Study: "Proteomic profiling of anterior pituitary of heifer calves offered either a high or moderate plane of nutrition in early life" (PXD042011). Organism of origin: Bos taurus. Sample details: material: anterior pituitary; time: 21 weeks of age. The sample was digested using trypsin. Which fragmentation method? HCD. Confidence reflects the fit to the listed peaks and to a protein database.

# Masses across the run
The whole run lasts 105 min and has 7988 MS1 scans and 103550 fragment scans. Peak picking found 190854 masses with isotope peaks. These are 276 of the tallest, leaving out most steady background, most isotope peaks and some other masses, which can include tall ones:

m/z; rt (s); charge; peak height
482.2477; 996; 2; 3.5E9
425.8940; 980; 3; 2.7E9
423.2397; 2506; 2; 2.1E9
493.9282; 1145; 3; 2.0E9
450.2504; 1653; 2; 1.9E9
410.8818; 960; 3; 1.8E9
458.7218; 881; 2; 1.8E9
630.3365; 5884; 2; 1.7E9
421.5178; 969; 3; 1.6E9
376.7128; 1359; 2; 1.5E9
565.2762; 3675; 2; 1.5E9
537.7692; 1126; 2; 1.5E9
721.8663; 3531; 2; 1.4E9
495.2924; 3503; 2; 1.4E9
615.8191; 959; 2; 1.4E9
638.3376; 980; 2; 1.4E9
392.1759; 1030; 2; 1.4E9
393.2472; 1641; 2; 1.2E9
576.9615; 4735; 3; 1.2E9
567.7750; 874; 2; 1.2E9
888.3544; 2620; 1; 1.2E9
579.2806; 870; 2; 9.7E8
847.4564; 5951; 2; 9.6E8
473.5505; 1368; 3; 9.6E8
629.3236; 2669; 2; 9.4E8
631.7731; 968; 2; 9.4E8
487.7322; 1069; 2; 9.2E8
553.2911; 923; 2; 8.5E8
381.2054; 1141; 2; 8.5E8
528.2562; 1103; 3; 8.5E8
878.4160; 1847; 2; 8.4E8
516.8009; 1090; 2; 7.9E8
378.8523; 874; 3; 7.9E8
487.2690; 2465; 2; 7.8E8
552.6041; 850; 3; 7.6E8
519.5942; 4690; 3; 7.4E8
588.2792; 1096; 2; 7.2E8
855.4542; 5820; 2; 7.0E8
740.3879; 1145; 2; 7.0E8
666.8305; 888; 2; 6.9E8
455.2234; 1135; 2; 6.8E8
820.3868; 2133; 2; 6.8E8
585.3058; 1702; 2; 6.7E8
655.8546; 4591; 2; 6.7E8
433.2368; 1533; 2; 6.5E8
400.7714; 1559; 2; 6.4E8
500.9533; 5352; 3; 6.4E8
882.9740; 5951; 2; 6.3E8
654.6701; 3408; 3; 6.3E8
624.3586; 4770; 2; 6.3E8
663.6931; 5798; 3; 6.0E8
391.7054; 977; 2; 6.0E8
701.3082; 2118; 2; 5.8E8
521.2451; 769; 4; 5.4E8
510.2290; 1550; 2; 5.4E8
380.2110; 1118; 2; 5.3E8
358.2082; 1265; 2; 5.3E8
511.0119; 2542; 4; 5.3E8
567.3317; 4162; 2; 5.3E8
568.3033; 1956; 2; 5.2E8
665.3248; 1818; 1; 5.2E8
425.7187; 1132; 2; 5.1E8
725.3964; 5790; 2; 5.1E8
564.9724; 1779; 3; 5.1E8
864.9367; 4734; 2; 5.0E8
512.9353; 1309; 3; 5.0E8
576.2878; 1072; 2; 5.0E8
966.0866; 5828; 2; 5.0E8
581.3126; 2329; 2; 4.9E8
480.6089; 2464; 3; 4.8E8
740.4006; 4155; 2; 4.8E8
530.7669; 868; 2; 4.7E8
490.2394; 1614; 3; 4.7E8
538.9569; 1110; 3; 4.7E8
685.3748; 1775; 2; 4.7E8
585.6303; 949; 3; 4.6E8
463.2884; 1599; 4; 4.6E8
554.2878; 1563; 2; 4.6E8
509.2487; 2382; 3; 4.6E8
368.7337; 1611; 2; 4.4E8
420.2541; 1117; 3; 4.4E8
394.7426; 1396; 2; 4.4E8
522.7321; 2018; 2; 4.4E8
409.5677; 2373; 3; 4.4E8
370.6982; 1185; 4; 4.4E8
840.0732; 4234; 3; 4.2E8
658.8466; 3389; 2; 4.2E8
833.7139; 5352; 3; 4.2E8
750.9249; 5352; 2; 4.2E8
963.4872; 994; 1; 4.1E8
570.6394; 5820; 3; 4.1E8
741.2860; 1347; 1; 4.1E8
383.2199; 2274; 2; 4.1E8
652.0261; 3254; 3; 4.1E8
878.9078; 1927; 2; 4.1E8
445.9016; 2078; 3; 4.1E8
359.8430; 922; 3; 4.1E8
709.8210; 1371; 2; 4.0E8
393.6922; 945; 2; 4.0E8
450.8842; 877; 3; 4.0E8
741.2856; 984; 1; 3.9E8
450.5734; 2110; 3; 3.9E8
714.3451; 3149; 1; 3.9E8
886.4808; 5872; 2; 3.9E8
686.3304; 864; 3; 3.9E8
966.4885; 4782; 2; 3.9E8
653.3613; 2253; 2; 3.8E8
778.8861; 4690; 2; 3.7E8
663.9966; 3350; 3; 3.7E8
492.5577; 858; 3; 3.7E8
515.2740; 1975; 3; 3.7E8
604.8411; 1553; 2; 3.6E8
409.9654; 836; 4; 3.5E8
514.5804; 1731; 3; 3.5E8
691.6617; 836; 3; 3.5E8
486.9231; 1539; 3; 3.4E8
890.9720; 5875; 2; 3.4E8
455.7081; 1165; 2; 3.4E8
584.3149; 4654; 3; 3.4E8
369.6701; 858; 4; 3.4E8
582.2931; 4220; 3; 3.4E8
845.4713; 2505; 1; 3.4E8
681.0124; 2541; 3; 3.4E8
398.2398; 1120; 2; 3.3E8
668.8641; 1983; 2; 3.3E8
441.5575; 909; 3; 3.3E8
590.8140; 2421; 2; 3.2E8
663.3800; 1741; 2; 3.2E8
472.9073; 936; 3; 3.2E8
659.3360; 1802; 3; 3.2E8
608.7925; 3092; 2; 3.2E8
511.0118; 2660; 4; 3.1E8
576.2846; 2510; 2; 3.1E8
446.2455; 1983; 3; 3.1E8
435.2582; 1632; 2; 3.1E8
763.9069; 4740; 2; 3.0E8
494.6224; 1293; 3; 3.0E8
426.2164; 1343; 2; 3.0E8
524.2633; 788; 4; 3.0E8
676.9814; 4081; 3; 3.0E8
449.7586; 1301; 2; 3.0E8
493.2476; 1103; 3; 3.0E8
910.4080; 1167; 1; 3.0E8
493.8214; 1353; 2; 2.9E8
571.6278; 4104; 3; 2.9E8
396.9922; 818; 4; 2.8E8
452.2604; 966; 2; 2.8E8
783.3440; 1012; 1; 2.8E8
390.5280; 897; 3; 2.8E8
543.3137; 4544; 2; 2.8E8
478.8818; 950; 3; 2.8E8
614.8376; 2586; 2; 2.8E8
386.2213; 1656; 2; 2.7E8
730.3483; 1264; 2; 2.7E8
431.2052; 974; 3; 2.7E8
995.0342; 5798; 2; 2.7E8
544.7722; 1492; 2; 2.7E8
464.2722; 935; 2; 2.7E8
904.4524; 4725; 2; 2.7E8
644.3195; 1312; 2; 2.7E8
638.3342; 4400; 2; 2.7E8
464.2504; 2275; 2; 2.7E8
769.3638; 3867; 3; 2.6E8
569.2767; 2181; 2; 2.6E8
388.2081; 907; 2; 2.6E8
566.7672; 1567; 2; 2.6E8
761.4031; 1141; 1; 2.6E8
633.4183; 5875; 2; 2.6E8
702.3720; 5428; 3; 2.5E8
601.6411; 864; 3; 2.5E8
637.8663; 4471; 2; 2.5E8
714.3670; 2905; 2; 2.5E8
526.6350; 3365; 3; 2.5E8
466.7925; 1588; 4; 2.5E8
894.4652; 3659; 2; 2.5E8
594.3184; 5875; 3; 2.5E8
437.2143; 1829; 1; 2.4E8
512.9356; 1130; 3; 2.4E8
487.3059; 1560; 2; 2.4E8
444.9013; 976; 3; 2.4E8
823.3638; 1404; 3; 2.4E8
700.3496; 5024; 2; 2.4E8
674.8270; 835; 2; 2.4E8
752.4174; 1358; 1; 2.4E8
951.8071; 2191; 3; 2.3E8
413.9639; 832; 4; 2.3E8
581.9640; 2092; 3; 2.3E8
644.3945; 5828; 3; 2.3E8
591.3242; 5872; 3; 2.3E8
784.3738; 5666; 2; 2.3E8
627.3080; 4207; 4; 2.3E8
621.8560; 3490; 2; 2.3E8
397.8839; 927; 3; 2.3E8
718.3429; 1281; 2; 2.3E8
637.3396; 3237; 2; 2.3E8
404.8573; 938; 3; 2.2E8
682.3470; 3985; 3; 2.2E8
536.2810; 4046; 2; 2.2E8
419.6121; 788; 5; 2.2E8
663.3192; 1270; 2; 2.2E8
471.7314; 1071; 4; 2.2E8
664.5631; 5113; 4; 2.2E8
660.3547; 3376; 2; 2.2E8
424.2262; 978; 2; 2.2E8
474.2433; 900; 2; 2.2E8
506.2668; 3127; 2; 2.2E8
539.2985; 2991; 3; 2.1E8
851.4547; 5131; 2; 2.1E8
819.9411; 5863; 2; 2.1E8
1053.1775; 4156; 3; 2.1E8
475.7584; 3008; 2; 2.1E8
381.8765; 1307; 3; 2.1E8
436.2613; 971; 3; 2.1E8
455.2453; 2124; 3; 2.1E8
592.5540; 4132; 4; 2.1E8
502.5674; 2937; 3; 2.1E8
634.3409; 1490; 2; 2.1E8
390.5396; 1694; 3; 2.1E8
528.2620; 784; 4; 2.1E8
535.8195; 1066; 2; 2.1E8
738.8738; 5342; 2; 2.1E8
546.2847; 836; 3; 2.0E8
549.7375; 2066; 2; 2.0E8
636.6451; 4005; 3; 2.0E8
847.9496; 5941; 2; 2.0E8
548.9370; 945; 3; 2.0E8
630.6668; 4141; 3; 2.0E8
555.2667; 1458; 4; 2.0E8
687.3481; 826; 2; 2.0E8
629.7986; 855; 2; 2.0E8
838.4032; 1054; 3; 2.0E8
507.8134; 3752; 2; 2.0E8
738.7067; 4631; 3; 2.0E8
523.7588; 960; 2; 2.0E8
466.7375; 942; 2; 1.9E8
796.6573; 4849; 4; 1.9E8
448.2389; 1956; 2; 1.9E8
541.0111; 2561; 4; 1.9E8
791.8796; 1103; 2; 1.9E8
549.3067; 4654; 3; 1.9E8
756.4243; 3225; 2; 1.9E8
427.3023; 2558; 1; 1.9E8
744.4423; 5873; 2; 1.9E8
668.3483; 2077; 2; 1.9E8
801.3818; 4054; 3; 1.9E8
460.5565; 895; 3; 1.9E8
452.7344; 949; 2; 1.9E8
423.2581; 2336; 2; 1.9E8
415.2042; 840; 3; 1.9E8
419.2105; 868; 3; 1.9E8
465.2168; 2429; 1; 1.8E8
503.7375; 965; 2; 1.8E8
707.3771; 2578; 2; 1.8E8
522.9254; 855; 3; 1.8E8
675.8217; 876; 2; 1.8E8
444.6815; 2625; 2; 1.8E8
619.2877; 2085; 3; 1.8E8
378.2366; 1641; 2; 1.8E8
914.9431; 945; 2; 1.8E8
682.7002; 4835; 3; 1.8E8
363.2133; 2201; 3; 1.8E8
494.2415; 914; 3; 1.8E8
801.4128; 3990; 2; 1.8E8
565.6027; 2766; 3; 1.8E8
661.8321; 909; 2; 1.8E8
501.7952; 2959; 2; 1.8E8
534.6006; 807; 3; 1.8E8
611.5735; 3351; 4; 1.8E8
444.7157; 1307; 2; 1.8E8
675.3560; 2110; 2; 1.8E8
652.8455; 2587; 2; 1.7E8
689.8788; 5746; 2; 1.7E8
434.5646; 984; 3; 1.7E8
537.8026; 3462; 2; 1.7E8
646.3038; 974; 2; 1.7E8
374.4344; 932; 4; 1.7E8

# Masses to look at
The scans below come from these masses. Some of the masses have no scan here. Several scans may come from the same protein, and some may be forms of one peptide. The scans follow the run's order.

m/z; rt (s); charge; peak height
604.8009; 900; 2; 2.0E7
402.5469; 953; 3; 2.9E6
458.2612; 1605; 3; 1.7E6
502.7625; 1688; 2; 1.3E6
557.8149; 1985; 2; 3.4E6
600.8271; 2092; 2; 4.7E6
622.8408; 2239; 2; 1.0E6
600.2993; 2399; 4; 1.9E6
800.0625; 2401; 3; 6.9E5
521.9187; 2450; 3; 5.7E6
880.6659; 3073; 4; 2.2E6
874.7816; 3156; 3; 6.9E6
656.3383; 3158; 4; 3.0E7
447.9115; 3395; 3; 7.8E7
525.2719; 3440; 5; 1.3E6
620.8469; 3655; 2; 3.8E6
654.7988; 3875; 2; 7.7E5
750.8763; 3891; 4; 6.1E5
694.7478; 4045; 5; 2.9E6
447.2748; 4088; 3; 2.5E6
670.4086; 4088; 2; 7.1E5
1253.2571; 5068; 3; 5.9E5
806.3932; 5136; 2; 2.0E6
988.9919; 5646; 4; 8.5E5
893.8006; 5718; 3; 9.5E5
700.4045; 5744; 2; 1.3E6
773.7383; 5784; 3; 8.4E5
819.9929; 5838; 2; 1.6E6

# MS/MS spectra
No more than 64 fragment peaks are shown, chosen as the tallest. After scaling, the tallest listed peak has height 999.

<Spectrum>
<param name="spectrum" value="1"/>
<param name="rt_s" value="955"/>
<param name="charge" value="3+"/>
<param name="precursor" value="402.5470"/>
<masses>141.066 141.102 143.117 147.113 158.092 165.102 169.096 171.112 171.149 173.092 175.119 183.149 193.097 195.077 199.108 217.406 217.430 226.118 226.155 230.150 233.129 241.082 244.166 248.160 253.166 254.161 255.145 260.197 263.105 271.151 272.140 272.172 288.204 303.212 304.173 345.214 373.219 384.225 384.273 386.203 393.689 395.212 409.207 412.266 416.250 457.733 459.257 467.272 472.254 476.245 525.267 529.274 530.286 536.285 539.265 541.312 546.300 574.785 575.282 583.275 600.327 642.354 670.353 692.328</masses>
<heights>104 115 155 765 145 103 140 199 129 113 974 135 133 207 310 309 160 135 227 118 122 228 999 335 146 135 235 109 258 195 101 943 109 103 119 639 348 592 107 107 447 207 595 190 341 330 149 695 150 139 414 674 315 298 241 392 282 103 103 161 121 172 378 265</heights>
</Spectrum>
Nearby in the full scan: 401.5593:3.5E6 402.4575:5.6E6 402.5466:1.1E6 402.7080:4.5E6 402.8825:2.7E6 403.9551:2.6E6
Putative IDs:
  LRAAEEYTPR [confident, 99%]
Peaks accounted for: 158.092 = y1-NH3; 175.119 = y1; 253.166 = b2-NH3; 254.161 = y2-H2O; 255.145 = y2-NH3; 272.172 = y2; 373.219 = y3; 384.273 = a4; 412.266 = b4; 536.285 = y4; 541.312 = b5; 642.354 = a6; 670.353 = b6

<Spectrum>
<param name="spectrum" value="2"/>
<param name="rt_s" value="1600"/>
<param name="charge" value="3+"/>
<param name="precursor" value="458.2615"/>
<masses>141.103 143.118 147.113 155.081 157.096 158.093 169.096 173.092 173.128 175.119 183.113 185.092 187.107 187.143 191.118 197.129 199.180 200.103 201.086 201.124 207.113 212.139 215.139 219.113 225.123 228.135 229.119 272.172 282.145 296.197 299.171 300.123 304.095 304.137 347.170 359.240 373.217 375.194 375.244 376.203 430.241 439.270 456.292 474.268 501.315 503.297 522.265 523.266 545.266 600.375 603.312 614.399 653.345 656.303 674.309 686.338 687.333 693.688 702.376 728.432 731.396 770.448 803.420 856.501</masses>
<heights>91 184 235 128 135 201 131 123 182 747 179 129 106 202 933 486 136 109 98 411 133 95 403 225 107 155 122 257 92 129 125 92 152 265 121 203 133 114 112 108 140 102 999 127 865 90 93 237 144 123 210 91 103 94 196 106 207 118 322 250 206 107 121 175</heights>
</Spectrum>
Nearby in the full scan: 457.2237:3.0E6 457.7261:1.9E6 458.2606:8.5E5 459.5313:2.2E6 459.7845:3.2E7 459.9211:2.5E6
Putative IDs:
  AFQAVQNLPTRK [confident, 99%]
Peaks accounted for: 147.113 = y1; 191.118 = a2; 219.113 = b2; 299.171 = internal QAV; 347.170 = b3; 501.315 = y4; 614.399 = y5; 856.501 = y7

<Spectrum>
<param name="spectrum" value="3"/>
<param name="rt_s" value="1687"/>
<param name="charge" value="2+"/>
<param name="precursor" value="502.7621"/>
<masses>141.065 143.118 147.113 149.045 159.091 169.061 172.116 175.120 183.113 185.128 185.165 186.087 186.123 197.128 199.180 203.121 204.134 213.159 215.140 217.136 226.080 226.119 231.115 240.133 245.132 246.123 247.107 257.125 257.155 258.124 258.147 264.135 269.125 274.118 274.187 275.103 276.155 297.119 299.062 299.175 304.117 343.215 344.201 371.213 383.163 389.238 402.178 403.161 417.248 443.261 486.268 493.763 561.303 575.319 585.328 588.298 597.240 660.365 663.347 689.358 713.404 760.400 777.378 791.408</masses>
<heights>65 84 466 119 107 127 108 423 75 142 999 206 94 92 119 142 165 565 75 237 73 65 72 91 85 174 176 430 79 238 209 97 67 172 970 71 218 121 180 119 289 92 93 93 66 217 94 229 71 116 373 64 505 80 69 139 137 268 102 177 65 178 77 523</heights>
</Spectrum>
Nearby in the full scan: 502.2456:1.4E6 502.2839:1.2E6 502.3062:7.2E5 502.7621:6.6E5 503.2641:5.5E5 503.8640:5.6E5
Putative IDs:
  QYQVPDVR [confident, 98%]
Peaks accounted for: 175.120 = y1; 264.135 = a2; 274.118 = b2-H2O; 274.187 = y2; 275.103 = b2-NH3; 402.178 = b3-H2O; 403.161 = b3-NH3; 486.268 = y4; 493.763 = precursor-H2O(2+); 585.328 = y5; 713.404 = y6
Likely also present: VIMVGSGGVGK/2 at m/z 502.28, with 147.113 = y1; 204.134 = y2; 213.159 = b2; 344.201 = b3; 417.248 = y5; 561.303 = y7; 660.365 = y8; 791.408 = y9

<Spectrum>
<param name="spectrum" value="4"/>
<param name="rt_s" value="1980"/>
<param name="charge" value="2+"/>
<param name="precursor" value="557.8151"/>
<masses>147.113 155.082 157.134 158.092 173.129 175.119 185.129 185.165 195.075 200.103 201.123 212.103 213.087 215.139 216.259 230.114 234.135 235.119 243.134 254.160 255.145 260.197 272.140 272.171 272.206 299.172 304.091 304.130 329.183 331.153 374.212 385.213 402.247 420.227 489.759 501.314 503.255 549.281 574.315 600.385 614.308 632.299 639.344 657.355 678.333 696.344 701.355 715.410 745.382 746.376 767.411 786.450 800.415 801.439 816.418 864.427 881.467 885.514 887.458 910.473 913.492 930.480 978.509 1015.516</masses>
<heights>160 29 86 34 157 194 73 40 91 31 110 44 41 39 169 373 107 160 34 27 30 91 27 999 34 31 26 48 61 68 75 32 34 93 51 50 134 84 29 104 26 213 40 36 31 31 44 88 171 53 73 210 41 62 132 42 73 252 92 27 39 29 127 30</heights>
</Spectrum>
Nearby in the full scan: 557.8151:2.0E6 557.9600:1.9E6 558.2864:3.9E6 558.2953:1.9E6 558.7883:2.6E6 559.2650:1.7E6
Putative IDs:
  TQVADVVINR [confident, 99%]
Peaks accounted for: 158.092 = y1-NH3; 175.119 = y1; 212.103 = b2-H2O; 213.087 = b2-NH3; 230.114 = b2; 272.140 = y2-NH3; 299.172 = internal QVA; 329.183 = b3; 402.247 = y3; 501.314 = y4; 600.385 = y5; 614.308 = b6; 715.410 = y6; 786.450 = y7; 885.514 = y8
Likely also present: QKAETVQAALEEAQR/3 at m/z 557.96, with 374.212 = y3; 503.255 = y4; 632.299 = y5; 657.355 = b6; 745.382 = y6; 816.418 = y7; 887.458 = y8; 1015.516 = y9

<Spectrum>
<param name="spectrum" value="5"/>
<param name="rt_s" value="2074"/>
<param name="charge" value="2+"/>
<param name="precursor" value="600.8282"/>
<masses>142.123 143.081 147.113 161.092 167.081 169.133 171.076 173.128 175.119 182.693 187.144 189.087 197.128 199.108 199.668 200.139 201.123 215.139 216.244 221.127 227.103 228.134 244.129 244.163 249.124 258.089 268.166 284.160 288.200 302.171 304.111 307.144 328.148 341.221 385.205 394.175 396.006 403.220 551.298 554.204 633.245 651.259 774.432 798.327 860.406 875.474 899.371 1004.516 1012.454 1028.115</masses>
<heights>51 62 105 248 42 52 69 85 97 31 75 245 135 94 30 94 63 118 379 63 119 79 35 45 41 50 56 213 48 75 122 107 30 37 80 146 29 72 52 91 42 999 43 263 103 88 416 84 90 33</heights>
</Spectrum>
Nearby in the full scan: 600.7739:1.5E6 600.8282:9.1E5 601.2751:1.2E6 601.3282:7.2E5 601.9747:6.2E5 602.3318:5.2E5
Putative IDs:
  VPETASLNLEK [leaning, 70%]
Peaks accounted for: 147.113 = y1; 169.133 = a2; 197.128 = b2; 551.298 = y10(2+); 774.432 = y7; 875.474 = y8; 1004.516 = y9
Likely also present: TSITFPC(cam)SC(cam)K/2 at m/z 600.77, with 189.087 = b2; 302.171 = b3; 307.144 = y2; 394.175 = y3; 403.220 = b4; 554.204 = y4; 651.259 = y5; 798.327 = y6; 899.371 = y7; 1012.454 = y8

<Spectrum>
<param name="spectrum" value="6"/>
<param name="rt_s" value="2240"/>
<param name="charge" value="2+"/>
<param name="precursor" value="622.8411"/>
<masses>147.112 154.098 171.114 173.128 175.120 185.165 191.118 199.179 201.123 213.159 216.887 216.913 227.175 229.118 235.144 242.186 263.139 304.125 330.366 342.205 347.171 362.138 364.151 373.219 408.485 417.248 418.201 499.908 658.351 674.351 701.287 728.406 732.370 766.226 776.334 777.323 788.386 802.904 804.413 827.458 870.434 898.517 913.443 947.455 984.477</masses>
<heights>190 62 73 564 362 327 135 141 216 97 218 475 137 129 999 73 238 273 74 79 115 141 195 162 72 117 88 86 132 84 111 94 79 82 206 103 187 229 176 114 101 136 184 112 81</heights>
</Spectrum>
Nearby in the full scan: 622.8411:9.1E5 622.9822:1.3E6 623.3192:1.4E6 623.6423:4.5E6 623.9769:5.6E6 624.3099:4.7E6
Relative to scan 2, the neutral mass is about 128.10 Da lighter. Recurring here: scan 2's b3. Moved by the same mass: scan 2's y4 to 373.219 (y3 here), y7 to 728.406 (y6 here).
Putative IDs:
  AFQAVQNLPTR [fairly confident, 90%]
Peaks accounted for: 175.120 = y1; 191.118 = a2; 347.171 = b3; 373.219 = y3; 418.201 = b4; 728.406 = y6; 827.458 = y7; 898.517 = y8

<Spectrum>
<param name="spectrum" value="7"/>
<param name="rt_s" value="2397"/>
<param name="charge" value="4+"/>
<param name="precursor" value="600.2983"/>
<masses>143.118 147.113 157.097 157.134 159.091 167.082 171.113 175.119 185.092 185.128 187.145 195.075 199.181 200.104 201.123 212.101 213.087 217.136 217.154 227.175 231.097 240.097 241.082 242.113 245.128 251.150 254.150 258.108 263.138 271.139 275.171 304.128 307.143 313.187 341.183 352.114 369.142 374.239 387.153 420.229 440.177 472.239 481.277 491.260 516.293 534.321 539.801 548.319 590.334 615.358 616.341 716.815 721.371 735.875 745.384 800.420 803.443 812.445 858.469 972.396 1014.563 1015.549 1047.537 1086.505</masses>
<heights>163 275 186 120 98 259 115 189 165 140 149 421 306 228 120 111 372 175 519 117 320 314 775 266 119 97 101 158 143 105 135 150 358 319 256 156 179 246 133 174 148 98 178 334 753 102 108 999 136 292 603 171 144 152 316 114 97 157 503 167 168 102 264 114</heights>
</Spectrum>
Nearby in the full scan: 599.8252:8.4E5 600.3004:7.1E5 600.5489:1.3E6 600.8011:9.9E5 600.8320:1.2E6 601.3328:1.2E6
Putative IDs:
  EEEQEAVLHGTKPTQMVALC(cam)K [fairly confident, 90%]
Peaks accounted for: 147.113 = y1; 231.097 = a2; 241.082 = b2-H2O; 307.143 = y2; 420.229 = y3; 491.260 = y4; 590.334 = y5; 721.371 = y6; 735.875 = y13(2+); 1047.537 = y9
Likely also present: SPGVLEPLGSSR/2 at m/z 599.82, with 175.119 = y1; 185.092 = b2; 242.113 = b3; 341.183 = b4; 616.341 = y6; 745.384 = y7; 858.469 = y8

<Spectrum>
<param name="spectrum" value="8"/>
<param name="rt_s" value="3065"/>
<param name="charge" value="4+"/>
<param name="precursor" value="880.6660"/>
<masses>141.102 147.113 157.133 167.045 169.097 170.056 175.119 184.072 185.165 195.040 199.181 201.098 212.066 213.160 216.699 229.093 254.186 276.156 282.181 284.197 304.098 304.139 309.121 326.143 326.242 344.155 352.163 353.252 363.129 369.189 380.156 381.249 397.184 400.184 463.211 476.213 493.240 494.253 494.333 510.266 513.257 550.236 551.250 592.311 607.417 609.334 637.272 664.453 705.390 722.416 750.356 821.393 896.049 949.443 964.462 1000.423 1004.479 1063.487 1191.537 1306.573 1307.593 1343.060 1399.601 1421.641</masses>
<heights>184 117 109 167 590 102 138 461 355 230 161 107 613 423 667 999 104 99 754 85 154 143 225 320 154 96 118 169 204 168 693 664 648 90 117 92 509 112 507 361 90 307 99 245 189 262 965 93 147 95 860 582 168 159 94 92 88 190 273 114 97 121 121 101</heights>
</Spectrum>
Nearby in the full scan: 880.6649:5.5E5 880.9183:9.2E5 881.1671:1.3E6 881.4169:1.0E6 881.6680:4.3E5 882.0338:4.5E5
Putative IDs:
  NNPAIVIIGNN(deam)GQIHYDHQNDGANQALSSC(cam)QR [leaning, 65%]
  NNPAIVIIGN(deam)NGQIHYDHQNDGANQALSSC(cam)QR [doubtful, 15%]
  NNPAIVIIGNNGQIHYDHQN(deam)DGANQALSSC(cam)QR [doubtful, 15%]
Localization is not certain.
Peaks accounted for (top candidate): 141.102 = internal PA-CO; 169.097 = internal PA; 175.119 = y1; 185.165 = internal IV-CO; 201.098 = a2; 212.066 = b2-NH3; 213.160 = internal IV; 229.093 = b2; 282.181 = internal PAI; 284.197 = internal AIV; 309.121 = b3-NH3; 326.143 = b3; 326.242 = internal IVI; 369.189 = a4; 380.156 = b4-NH3; 381.249 = internal PAIV; 397.184 = b4; 400.184 = internal IGNN(deam); 463.211 = y3; 493.240 = b5-NH3; 494.333 = internal PAIVI; 510.266 = b5; 550.236 = y4; 592.311 = b6-NH3; 607.417 = internal PAIVII; 609.334 = b6; 637.272 = y5; 705.390 = b7-NH3; 722.416 = b7; 750.356 = y6; 821.393 = y7; 949.443 = y8; 1063.487 = y9; 1191.537 = y11; 1306.573 = y12; 1343.060 = y24(2+); 1399.601 = y25(2+)

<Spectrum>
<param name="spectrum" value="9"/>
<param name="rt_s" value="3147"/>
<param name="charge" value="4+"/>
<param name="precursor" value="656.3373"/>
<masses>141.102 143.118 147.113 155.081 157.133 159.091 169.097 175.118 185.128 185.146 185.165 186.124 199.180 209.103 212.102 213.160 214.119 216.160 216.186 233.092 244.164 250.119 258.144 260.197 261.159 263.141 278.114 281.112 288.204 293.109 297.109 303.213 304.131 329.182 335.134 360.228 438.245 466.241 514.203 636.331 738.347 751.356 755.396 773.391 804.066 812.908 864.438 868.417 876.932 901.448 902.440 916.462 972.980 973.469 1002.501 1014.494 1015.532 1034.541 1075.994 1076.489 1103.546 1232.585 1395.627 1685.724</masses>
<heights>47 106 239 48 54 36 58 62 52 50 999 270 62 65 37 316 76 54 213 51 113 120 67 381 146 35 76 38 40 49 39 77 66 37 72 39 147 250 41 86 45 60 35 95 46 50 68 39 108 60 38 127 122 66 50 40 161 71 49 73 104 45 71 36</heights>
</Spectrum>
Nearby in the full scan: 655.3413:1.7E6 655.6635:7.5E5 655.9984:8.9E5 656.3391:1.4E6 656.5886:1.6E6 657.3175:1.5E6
Putative IDs:
  LVSGIAHPGPAAGVYETTQHFNDIK [fairly confident, 90%]
Peaks accounted for: 141.102 = internal PA-CO; 147.113 = y1; 155.081 = internal PG; 157.133 = internal IA-CO; 169.097 = internal PA; 185.128 = internal IA; 185.165 = a2; 209.103 = internal AH; 213.160 = b2; 258.144 = internal SGI; 260.197 = y2; 263.141 = internal VY; 329.182 = internal SGIA; 514.203 = internal HFND; 636.331 = y5; 773.391 = y6; 804.066 = y23(3+); 901.448 = y7; 916.462 = b19-H2O(2+); 972.980 = y18(2+); 1002.501 = y8; 1103.546 = y9; 1232.585 = y10

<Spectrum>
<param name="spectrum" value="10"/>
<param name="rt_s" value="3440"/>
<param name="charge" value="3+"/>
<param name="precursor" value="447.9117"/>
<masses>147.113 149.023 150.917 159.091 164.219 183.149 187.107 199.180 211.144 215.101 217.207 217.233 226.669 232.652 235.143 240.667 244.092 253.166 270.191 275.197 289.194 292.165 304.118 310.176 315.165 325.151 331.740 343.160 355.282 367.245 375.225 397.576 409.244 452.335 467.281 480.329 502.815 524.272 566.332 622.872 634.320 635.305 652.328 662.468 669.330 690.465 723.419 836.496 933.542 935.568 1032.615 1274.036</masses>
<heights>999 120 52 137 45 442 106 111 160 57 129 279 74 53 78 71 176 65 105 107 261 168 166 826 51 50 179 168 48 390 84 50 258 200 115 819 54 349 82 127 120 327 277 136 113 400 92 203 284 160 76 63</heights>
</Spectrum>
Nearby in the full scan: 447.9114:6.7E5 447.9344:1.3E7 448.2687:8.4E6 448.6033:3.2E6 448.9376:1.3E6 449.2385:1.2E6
Putative IDs: no confident match

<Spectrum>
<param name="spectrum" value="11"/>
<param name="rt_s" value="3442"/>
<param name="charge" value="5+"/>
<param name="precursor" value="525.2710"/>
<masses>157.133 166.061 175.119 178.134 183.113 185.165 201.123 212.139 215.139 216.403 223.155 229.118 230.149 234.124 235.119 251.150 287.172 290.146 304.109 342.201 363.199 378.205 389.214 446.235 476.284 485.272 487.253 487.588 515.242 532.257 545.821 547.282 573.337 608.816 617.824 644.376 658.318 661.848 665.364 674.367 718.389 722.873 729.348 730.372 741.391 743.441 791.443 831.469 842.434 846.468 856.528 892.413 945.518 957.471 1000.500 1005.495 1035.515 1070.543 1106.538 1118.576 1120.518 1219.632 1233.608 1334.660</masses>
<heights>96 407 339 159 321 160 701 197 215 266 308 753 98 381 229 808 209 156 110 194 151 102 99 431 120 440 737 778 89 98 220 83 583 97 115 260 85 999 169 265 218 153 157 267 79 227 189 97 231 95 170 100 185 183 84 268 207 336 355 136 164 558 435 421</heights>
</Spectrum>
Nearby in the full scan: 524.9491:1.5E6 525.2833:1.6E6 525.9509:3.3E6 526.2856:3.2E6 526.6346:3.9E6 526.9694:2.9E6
Putative IDs:
  VSRVEFLPVHWHSSLGGDATGVDR via the M+1 peak [fairly confident, 90%]
Peaks accounted for: 175.119 = y1; 290.146 = y2; 389.214 = y3; 446.235 = y4; 532.257 = y15(3+); 547.282 = y5; 718.389 = b6; 729.348 = y14(2+); 831.469 = b7

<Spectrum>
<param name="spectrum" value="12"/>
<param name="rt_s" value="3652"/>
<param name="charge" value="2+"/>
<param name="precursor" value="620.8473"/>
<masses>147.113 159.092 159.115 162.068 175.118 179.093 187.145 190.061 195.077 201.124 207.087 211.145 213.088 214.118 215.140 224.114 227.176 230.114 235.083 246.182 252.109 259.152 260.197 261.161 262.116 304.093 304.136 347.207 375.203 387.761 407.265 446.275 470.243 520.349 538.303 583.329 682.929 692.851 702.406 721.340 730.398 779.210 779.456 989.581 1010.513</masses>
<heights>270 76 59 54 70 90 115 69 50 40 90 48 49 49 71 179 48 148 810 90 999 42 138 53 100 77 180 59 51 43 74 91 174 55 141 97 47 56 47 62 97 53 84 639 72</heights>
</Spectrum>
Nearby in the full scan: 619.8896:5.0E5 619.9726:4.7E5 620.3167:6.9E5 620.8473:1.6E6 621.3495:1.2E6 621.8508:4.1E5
Putative IDs:
  NHPLGMAIFLK [confident, 99%]
Peaks accounted for: 147.113 = y1; 211.145 = internal PL; 224.114 = a2; 235.083 = b2-NH3; 252.109 = b2; 260.197 = y2; 261.161 = internal IF; 407.265 = y3; 470.243 = internal PLGMA; 520.349 = y4; 583.329 = internal PLGMAI; 721.340 = b7; 779.456 = y7; 989.581 = y9

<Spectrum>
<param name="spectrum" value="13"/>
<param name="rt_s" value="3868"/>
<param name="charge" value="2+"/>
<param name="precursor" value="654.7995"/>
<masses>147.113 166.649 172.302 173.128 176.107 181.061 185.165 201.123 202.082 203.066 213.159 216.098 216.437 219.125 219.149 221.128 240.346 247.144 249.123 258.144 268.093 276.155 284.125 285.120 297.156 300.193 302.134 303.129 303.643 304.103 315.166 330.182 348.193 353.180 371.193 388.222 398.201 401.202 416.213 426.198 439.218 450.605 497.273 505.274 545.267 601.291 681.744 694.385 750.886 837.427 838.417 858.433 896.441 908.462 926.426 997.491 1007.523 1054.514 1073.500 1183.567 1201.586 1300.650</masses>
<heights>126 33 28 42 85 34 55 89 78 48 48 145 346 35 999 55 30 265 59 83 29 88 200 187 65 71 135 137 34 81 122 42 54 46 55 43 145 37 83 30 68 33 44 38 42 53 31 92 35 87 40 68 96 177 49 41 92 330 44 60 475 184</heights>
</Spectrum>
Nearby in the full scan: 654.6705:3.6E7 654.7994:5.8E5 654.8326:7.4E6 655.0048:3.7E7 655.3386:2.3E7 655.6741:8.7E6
Putative IDs:
  EKASEQESEGSK [doubtful, 35%]
Peaks accounted for: 147.113 = y1; 258.144 = b2; 388.222 = a4; 398.201 = b4-H2O; 416.213 = b4; 545.267 = b5
Likely also present: VFTNSLVFGTSDRVYEK/3 at m/z 654.67, with 247.144 = b2; 276.155 = y2; 348.193 = b3; 439.218 = y3; 694.385 = y5; 896.441 = y7; 997.491 = y8; 1054.514 = y9; 1201.586 = y10; 1300.650 = y11

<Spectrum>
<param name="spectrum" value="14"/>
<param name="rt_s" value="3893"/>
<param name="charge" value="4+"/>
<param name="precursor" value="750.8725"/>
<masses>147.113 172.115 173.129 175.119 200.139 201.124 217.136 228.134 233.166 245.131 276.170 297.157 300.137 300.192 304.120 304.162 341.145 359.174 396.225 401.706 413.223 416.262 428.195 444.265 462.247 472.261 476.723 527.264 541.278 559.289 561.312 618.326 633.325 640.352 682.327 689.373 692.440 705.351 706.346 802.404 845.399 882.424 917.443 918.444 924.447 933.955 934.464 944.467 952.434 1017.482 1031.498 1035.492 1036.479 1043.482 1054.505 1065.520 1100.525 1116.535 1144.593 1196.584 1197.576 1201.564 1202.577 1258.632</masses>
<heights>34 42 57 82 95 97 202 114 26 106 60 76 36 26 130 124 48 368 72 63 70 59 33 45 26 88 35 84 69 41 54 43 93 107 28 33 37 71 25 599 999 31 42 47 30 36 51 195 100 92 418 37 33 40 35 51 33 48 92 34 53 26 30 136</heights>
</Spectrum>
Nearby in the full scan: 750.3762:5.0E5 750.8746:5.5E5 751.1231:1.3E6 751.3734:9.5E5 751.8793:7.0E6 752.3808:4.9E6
Putative IDs:
  GPH(cam)LVQSDGSVPFWAHAGNAIPSSDQIR [doubtful, 25%]
  (cam)-GPHLVQSDGSVPFWAHAGNAIPSSDQIR [doubtful, 10%]
Localization is not certain.
Peaks accounted for (top candidate): 175.119 = y1; 396.225 = internal NAIP; 401.706 = y7(2+); 416.262 = y3; 462.247 = b4; 561.312 = b5; 618.326 = y5; 689.373 = b6; 705.351 = y6; 802.404 = y7; 933.955 = y17(2+); 934.464 = y17(2+) 13C; 1017.482 = b10-H2O; 1035.492 = b10; 1043.482 = b20(2+); 1116.535 = b11-H2O

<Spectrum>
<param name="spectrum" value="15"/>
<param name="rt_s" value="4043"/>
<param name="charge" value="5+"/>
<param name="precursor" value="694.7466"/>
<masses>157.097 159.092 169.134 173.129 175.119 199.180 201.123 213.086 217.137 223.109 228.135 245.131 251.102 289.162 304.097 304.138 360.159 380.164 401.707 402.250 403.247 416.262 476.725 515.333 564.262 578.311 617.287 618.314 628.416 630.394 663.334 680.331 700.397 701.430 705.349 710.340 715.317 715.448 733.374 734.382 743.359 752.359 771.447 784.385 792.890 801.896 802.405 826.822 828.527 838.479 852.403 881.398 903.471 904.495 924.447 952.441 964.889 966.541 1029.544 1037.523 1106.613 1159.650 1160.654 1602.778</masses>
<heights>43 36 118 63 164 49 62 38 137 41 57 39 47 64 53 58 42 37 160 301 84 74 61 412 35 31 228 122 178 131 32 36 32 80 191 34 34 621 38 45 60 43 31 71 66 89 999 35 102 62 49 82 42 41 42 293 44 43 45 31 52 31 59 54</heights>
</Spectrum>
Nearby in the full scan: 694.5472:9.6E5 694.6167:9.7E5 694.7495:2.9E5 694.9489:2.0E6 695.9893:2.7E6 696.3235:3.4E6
Putative IDs:
  YSFKGPHLVQSDGSVPFWAHAGNAIPSSDQIR via the M+1 peak [leaning, 80%]
  YSFKGPHLVQSDGSVPFWAHAGN(deam)AIPSSDQIR [doubtful, 5%]
Deamidation and a 13C precursor both add about 1 Da.
Peaks accounted for (top candidate): 159.092 = imm. W; 175.119 = y1; 223.109 = a2; 251.102 = b2; 380.164 = b3-H2O; 401.707 = y7(2+); 416.262 = y3; 618.314 = y5; 680.331 = b6; 705.349 = y6; 710.340 = y14-NH3(2+); 743.359 = b14-H2O(2+); 752.359 = b14(2+); 784.385 = y7-H2O; 792.890 = b15-H2O(2+); 801.896 = b15(2+); 802.405 = y7; 1029.544 = b9; 1602.778 = b15

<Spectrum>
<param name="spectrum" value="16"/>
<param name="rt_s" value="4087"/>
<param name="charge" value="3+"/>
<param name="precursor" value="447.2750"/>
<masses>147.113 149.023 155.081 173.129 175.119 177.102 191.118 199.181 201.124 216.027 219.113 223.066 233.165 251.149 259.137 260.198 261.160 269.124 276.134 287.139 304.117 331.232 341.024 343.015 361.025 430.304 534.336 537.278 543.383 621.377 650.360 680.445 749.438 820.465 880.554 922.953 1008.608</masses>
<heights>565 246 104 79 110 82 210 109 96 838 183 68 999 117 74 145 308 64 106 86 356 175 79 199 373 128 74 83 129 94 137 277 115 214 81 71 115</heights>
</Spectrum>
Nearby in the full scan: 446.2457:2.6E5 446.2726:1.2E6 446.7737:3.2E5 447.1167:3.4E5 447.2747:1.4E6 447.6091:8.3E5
Putative IDs:
  LFAGASLHLVALK [confident, 99%]
Peaks accounted for: 147.113 = y1; 173.129 = internal SL-CO; 191.118 = internal FA-CO; 201.124 = internal SL; 219.113 = internal FA; 233.165 = a2; 251.149 = internal LH; 260.198 = y2; 261.160 = b2; 276.134 = internal FAG; 331.232 = y3; 430.304 = y4; 543.383 = y5; 680.445 = y6; 880.554 = y8; 1008.608 = y10

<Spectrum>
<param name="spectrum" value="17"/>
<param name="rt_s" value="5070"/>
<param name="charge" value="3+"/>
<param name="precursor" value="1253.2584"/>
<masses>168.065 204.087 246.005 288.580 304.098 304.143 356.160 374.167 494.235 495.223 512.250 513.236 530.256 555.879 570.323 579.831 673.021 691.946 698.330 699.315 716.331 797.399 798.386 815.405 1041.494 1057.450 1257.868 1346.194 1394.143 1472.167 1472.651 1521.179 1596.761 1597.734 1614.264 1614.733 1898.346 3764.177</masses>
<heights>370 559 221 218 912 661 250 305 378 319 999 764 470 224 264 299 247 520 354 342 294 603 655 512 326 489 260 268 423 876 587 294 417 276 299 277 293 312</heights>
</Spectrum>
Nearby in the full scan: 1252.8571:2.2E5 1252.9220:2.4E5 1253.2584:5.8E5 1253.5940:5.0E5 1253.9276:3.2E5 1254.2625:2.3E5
Putative IDs:
  GTNTGVWVGVSGSEASEALSRDPETLVGYSMVGC(cam)QR via the M+1 peak [tentative, 60%]
Peaks accounted for: 356.160 = b4-H2O; 374.167 = b4; 512.250 = b6-H2O; 513.236 = b6-NH3; 530.256 = b6; 698.330 = b7-H2O; 699.315 = b7-NH3; 716.331 = b7; 797.399 = b8-H2O; 798.386 = b8-NH3; 815.405 = b8; 1041.494 = b11-NH3; 1057.450 = y9; 1472.651 = b16-NH3; 1596.761 = y14; 1614.264 = y30(2+)

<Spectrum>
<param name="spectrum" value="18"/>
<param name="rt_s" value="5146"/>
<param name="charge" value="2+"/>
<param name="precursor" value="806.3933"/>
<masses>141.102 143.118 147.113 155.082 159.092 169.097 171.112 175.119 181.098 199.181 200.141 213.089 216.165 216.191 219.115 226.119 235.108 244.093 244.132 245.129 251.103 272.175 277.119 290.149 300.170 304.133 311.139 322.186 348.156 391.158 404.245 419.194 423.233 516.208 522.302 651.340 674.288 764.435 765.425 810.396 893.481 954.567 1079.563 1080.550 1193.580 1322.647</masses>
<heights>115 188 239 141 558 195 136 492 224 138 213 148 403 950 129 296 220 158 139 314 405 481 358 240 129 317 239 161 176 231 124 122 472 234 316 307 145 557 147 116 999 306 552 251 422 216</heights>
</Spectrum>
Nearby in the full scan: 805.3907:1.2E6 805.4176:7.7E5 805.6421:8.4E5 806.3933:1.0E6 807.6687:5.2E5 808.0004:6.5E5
Putative IDs:
  AAFENWELEVTFR [confident, 99%]
Peaks accounted for: 159.092 = imm. W; 175.119 = y1; 244.093 = internal EN; 277.119 = internal FE; 290.149 = b3; 322.186 = y2; 348.156 = internal AFE; 391.158 = internal FEN; 419.194 = b4; 423.233 = y3; 516.208 = b5-NH3; 522.302 = y4; 651.340 = y5; 764.435 = y6; 893.481 = y7; 1079.563 = y8; 1193.580 = y9; 1322.647 = y10

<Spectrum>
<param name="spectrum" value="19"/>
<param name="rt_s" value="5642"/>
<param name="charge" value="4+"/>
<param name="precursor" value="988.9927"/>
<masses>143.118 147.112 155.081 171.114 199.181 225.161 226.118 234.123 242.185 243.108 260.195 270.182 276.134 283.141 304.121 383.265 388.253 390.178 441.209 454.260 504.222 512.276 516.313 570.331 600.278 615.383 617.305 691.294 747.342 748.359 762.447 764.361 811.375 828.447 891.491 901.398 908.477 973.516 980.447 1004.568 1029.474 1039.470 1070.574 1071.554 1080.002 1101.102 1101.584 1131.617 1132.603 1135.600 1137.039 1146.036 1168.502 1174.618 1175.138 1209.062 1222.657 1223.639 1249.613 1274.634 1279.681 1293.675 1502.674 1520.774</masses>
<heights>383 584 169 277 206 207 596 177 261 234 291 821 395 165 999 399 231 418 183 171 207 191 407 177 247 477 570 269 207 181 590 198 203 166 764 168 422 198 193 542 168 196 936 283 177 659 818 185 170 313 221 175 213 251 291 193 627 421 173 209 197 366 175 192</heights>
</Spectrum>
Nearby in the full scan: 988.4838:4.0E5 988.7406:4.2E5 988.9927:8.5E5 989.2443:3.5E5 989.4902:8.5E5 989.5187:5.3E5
Putative IDs:
  QRC(cam)PPGIVPAC(cam)HNC(cam)IDTVTISGPQASMLEFVQQLK via the M+1 peak [leaning, 80%]
  QRC(cam)PPGIVPAC(cam)HN(deam)C(cam)IDTVTISGPQASMLEFVQQLK [doubtful, 10%]
Deamidation and a 13C precursor both add about 1 Da.
Peaks accounted for (top candidate): 147.112 = y1; 242.185 = y2-H2O; 260.195 = y2; 270.182 = internal GIV; 283.141 = internal GPQ; 388.253 = y3; 516.313 = y4; 615.383 = y5; 762.447 = y6; 891.491 = y7; 908.477 = b8; 980.447 = b17-NH3(2+); 1004.568 = y8; 1029.474 = b18-H2O(2+); 1080.002 = b19-H2O(2+); 1135.600 = y9; 1137.039 = b20-NH3(2+); 1209.062 = b22-NH3(2+); 1222.657 = y10; 1293.675 = y11

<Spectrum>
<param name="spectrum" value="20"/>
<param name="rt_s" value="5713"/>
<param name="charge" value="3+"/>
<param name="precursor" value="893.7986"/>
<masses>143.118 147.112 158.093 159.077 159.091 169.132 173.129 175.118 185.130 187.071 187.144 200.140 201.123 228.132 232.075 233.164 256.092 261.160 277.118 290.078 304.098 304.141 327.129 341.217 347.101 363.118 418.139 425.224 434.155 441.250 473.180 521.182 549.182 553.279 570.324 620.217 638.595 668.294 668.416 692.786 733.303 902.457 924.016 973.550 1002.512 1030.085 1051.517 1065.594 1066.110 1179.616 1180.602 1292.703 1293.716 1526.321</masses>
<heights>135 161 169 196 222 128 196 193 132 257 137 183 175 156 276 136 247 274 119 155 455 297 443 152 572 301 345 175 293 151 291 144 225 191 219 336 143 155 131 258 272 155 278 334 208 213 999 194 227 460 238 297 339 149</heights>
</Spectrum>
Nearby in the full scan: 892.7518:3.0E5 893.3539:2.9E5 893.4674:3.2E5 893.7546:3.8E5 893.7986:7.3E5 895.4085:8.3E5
Putative IDs:
  GEC(cam)AMAIVGGVN(deam)ILLKPNTSVQFMK via the M+1 peak [fairly confident, 90%]
Peaks accounted for: 147.112 = y1; 159.077 = a2; 185.130 = internal AI; 187.071 = b2; 200.140 = internal VQ-CO; 228.132 = internal VQ; 232.075 = internal C(cam)A; 341.217 = internal AIVG; 347.101 = b3; 363.118 = internal C(cam)AM; 418.139 = b4; 425.224 = y3; 434.155 = internal C(cam)AMA; 521.182 = a5; 549.182 = b5; 553.279 = y4; 620.217 = b6; 733.303 = b7; 924.016 = y17(2+); 973.550 = y18(2+); 1030.085 = y19(2+); 1051.517 = y9; 1065.594 = y20(2+); 1179.616 = y10; 1292.703 = y11; 1293.716 = y11 13C

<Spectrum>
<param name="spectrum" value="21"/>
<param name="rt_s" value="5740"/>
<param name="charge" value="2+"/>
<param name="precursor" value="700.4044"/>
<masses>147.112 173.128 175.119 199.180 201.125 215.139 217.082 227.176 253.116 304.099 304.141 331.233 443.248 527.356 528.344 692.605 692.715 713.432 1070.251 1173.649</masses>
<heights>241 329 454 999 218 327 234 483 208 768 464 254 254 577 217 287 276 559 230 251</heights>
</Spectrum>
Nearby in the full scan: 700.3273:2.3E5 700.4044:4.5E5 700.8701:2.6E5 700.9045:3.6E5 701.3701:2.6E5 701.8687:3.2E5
Putative IDs:
  ILTDIMWPVIAK [confident, 99%]
Peaks accounted for: 147.112 = y1; 199.180 = a2; 201.125 = y2-NH3; 215.139 = internal LT; 217.082 = internal TD; 227.176 = b2; 331.233 = y3; 443.248 = b4; 527.356 = y5; 713.432 = y6

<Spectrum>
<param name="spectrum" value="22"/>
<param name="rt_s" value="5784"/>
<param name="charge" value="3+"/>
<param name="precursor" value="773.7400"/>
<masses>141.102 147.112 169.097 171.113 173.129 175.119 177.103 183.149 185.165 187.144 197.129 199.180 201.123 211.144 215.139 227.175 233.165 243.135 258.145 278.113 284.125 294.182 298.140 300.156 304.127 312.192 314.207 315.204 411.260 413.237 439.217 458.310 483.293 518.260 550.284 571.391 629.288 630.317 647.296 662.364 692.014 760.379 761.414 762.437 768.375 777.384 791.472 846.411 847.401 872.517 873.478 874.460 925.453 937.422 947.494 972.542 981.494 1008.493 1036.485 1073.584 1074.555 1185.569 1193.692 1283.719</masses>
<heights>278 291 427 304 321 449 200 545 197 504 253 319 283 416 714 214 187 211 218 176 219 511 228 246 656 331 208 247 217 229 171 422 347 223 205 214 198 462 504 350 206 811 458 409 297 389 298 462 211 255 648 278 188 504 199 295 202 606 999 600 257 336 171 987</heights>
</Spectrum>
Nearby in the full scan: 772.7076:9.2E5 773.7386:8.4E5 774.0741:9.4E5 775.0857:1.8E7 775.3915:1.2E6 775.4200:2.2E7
Putative IDs:
  TRDSGLFC(cam)VPLTVLLEQDQK [confident, 99%]
Peaks accounted for: 147.112 = y1; 258.145 = y2-NH3; 294.182 = internal PLT-H2O; 312.192 = internal PLT; 314.207 = internal LTV; 411.260 = internal VPLT; 518.260 = y4; 629.288 = y5-H2O; 630.317 = b6; 647.296 = y5; 760.379 = y6; 777.384 = b7; 873.478 = y7; 937.422 = b8; 972.542 = y8; 1008.493 = a9; 1036.485 = b9; 1073.584 = y9; 1283.719 = y11

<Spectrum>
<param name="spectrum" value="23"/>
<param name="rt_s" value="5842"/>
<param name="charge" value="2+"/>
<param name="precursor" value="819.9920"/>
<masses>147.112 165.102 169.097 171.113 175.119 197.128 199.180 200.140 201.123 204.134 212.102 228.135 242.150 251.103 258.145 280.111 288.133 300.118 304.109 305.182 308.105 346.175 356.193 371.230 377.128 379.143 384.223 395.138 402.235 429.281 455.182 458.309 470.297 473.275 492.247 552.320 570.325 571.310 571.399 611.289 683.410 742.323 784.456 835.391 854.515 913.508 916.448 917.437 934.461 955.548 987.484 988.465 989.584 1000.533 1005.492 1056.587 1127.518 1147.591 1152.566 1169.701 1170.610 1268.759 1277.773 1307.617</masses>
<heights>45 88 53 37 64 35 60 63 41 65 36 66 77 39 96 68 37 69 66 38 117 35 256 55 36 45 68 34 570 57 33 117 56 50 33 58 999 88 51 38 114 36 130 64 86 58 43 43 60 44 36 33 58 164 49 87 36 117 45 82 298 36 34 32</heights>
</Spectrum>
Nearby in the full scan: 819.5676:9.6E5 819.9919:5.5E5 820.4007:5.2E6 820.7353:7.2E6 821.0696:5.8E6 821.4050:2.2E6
Putative IDs:
  SGLLVLTTPLTSLAPR [fairly confident, 90%]
Peaks accounted for: 175.119 = y1; 258.145 = b3; 371.230 = b4; 470.297 = b5; 854.515 = y8; 955.548 = y9; 1169.701 = y11; 1268.759 = y12
Likely also present: YSIQNTQVAFC(cam)FSETIPAPTGK/3 at m/z 820.40, with 147.112 = y1; 204.134 = y2; 251.103 = b2; 305.182 = y3; 402.235 = y4; 473.275 = y5; 492.247 = b4; 570.325 = y6; 683.410 = y7; 784.456 = y8; 835.391 = b7; 934.461 = b8; 1000.533 = y10; 1152.566 = b10

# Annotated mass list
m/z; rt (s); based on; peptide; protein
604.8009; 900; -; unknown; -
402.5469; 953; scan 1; LRAAEEYTPR; FASN
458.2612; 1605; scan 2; AFQAVQNLPTRK; ARHGAP18
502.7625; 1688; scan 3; QYQVPDVR; ARHGAP18
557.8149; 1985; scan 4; TQVADVVINR; FASN
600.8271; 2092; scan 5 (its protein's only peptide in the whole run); VPETASLNLEK (uncertain); TXNRD2, if the peptide is right (rests on one peptide)
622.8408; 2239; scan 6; AFQAVQNLPTR; ARHGAP18
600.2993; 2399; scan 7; EEEQEAVLHGTKPTQMVALC(cam)K; FASN
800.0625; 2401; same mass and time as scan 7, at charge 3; EEEQEAVLHGTKPTQMVALC(cam)K; FASN
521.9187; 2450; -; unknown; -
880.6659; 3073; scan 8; NNPAIVIIGNN(deam)GQIHYDHQNDGANQALSSC(cam)QR (site uncertain); LMAN1
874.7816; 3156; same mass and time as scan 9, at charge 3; LVSGIAHPGPAAGVYETTQHFNDIK; LMAN1
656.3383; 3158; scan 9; LVSGIAHPGPAAGVYETTQHFNDIK; LMAN1
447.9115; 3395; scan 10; unknown; -
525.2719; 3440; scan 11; VSRVEFLPVHWHSSLGGDATGVDR via the M+1 peak; -
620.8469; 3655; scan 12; NHPLGMAIFLK; FASN
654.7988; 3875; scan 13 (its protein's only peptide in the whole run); EKASEQESEGSK (only a guess); ARID5B, if the peptide is right (rests on one peptide)
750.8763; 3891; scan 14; GPH(cam)LVQSDGSVPFWAHAGNAIPSSDQIR (only a guess); LMAN1, if the peptide is right
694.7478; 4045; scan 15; YSFKGPHLVQSDGSVPFWAHAGNAIPSSDQIR via the M+1 peak (uncertain); LMAN1
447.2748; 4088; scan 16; LFAGASLHLVALK; FASN
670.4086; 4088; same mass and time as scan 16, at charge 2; LFAGASLHLVALK; FASN
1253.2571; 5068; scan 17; GTNTGVWVGVSGSEASEALSRDPETLVGYSMVGC(cam)QR via the M+1 peak (uncertain); FASN, if the peptide is right
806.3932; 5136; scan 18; AAFENWELEVTFR; LMAN1
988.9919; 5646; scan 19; QRC(cam)PPGIVPAC(cam)HNC(cam)IDTVTISGPQASMLEFVQQLK via the M+1 peak (uncertain); FASN
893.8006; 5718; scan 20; GEC(cam)AMAIVGGVN(deam)ILLKPNTSVQFMK via the M+1 peak; a variant or close relative of FASN
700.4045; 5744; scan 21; ILTDIMWPVIAK; COASY
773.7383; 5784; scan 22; TRDSGLFC(cam)VPLTVLLEQDQK; ARHGAP18
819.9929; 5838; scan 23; SGLLVLTTPLTSLAPR; COASY

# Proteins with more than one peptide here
- Scans 1, 4, 7, 12, 16, 19 and 20: 7 peptides of Fatty acid synthase (FASN, Q71SP7) or of its close relatives. Scan 17 may belong here too.
- Scans 2, 3, 6 and 22: 4 peptides of Rho GTPase-activating protein 18 (ARHGAP18, A0AAF6DLS1). These scans cover residues 162-169, 317-336 and 423-434 of its 664 residues.
- Scans 8, 9, 15 and 18: 4 peptides of Lectin, mannose binding 1 (LMAN1, F1ME46). These scans cover residues 108-139, 157-169, 219-250 and 474-498 of its 568 residues. Scan 14 may belong here too.
- Scans 21 and 23: 2 peptides of Bifunctional coenzyme A synthase (COASY, E1BEL9). These scans cover residues 6-21 and 438-449 of its 562 residues.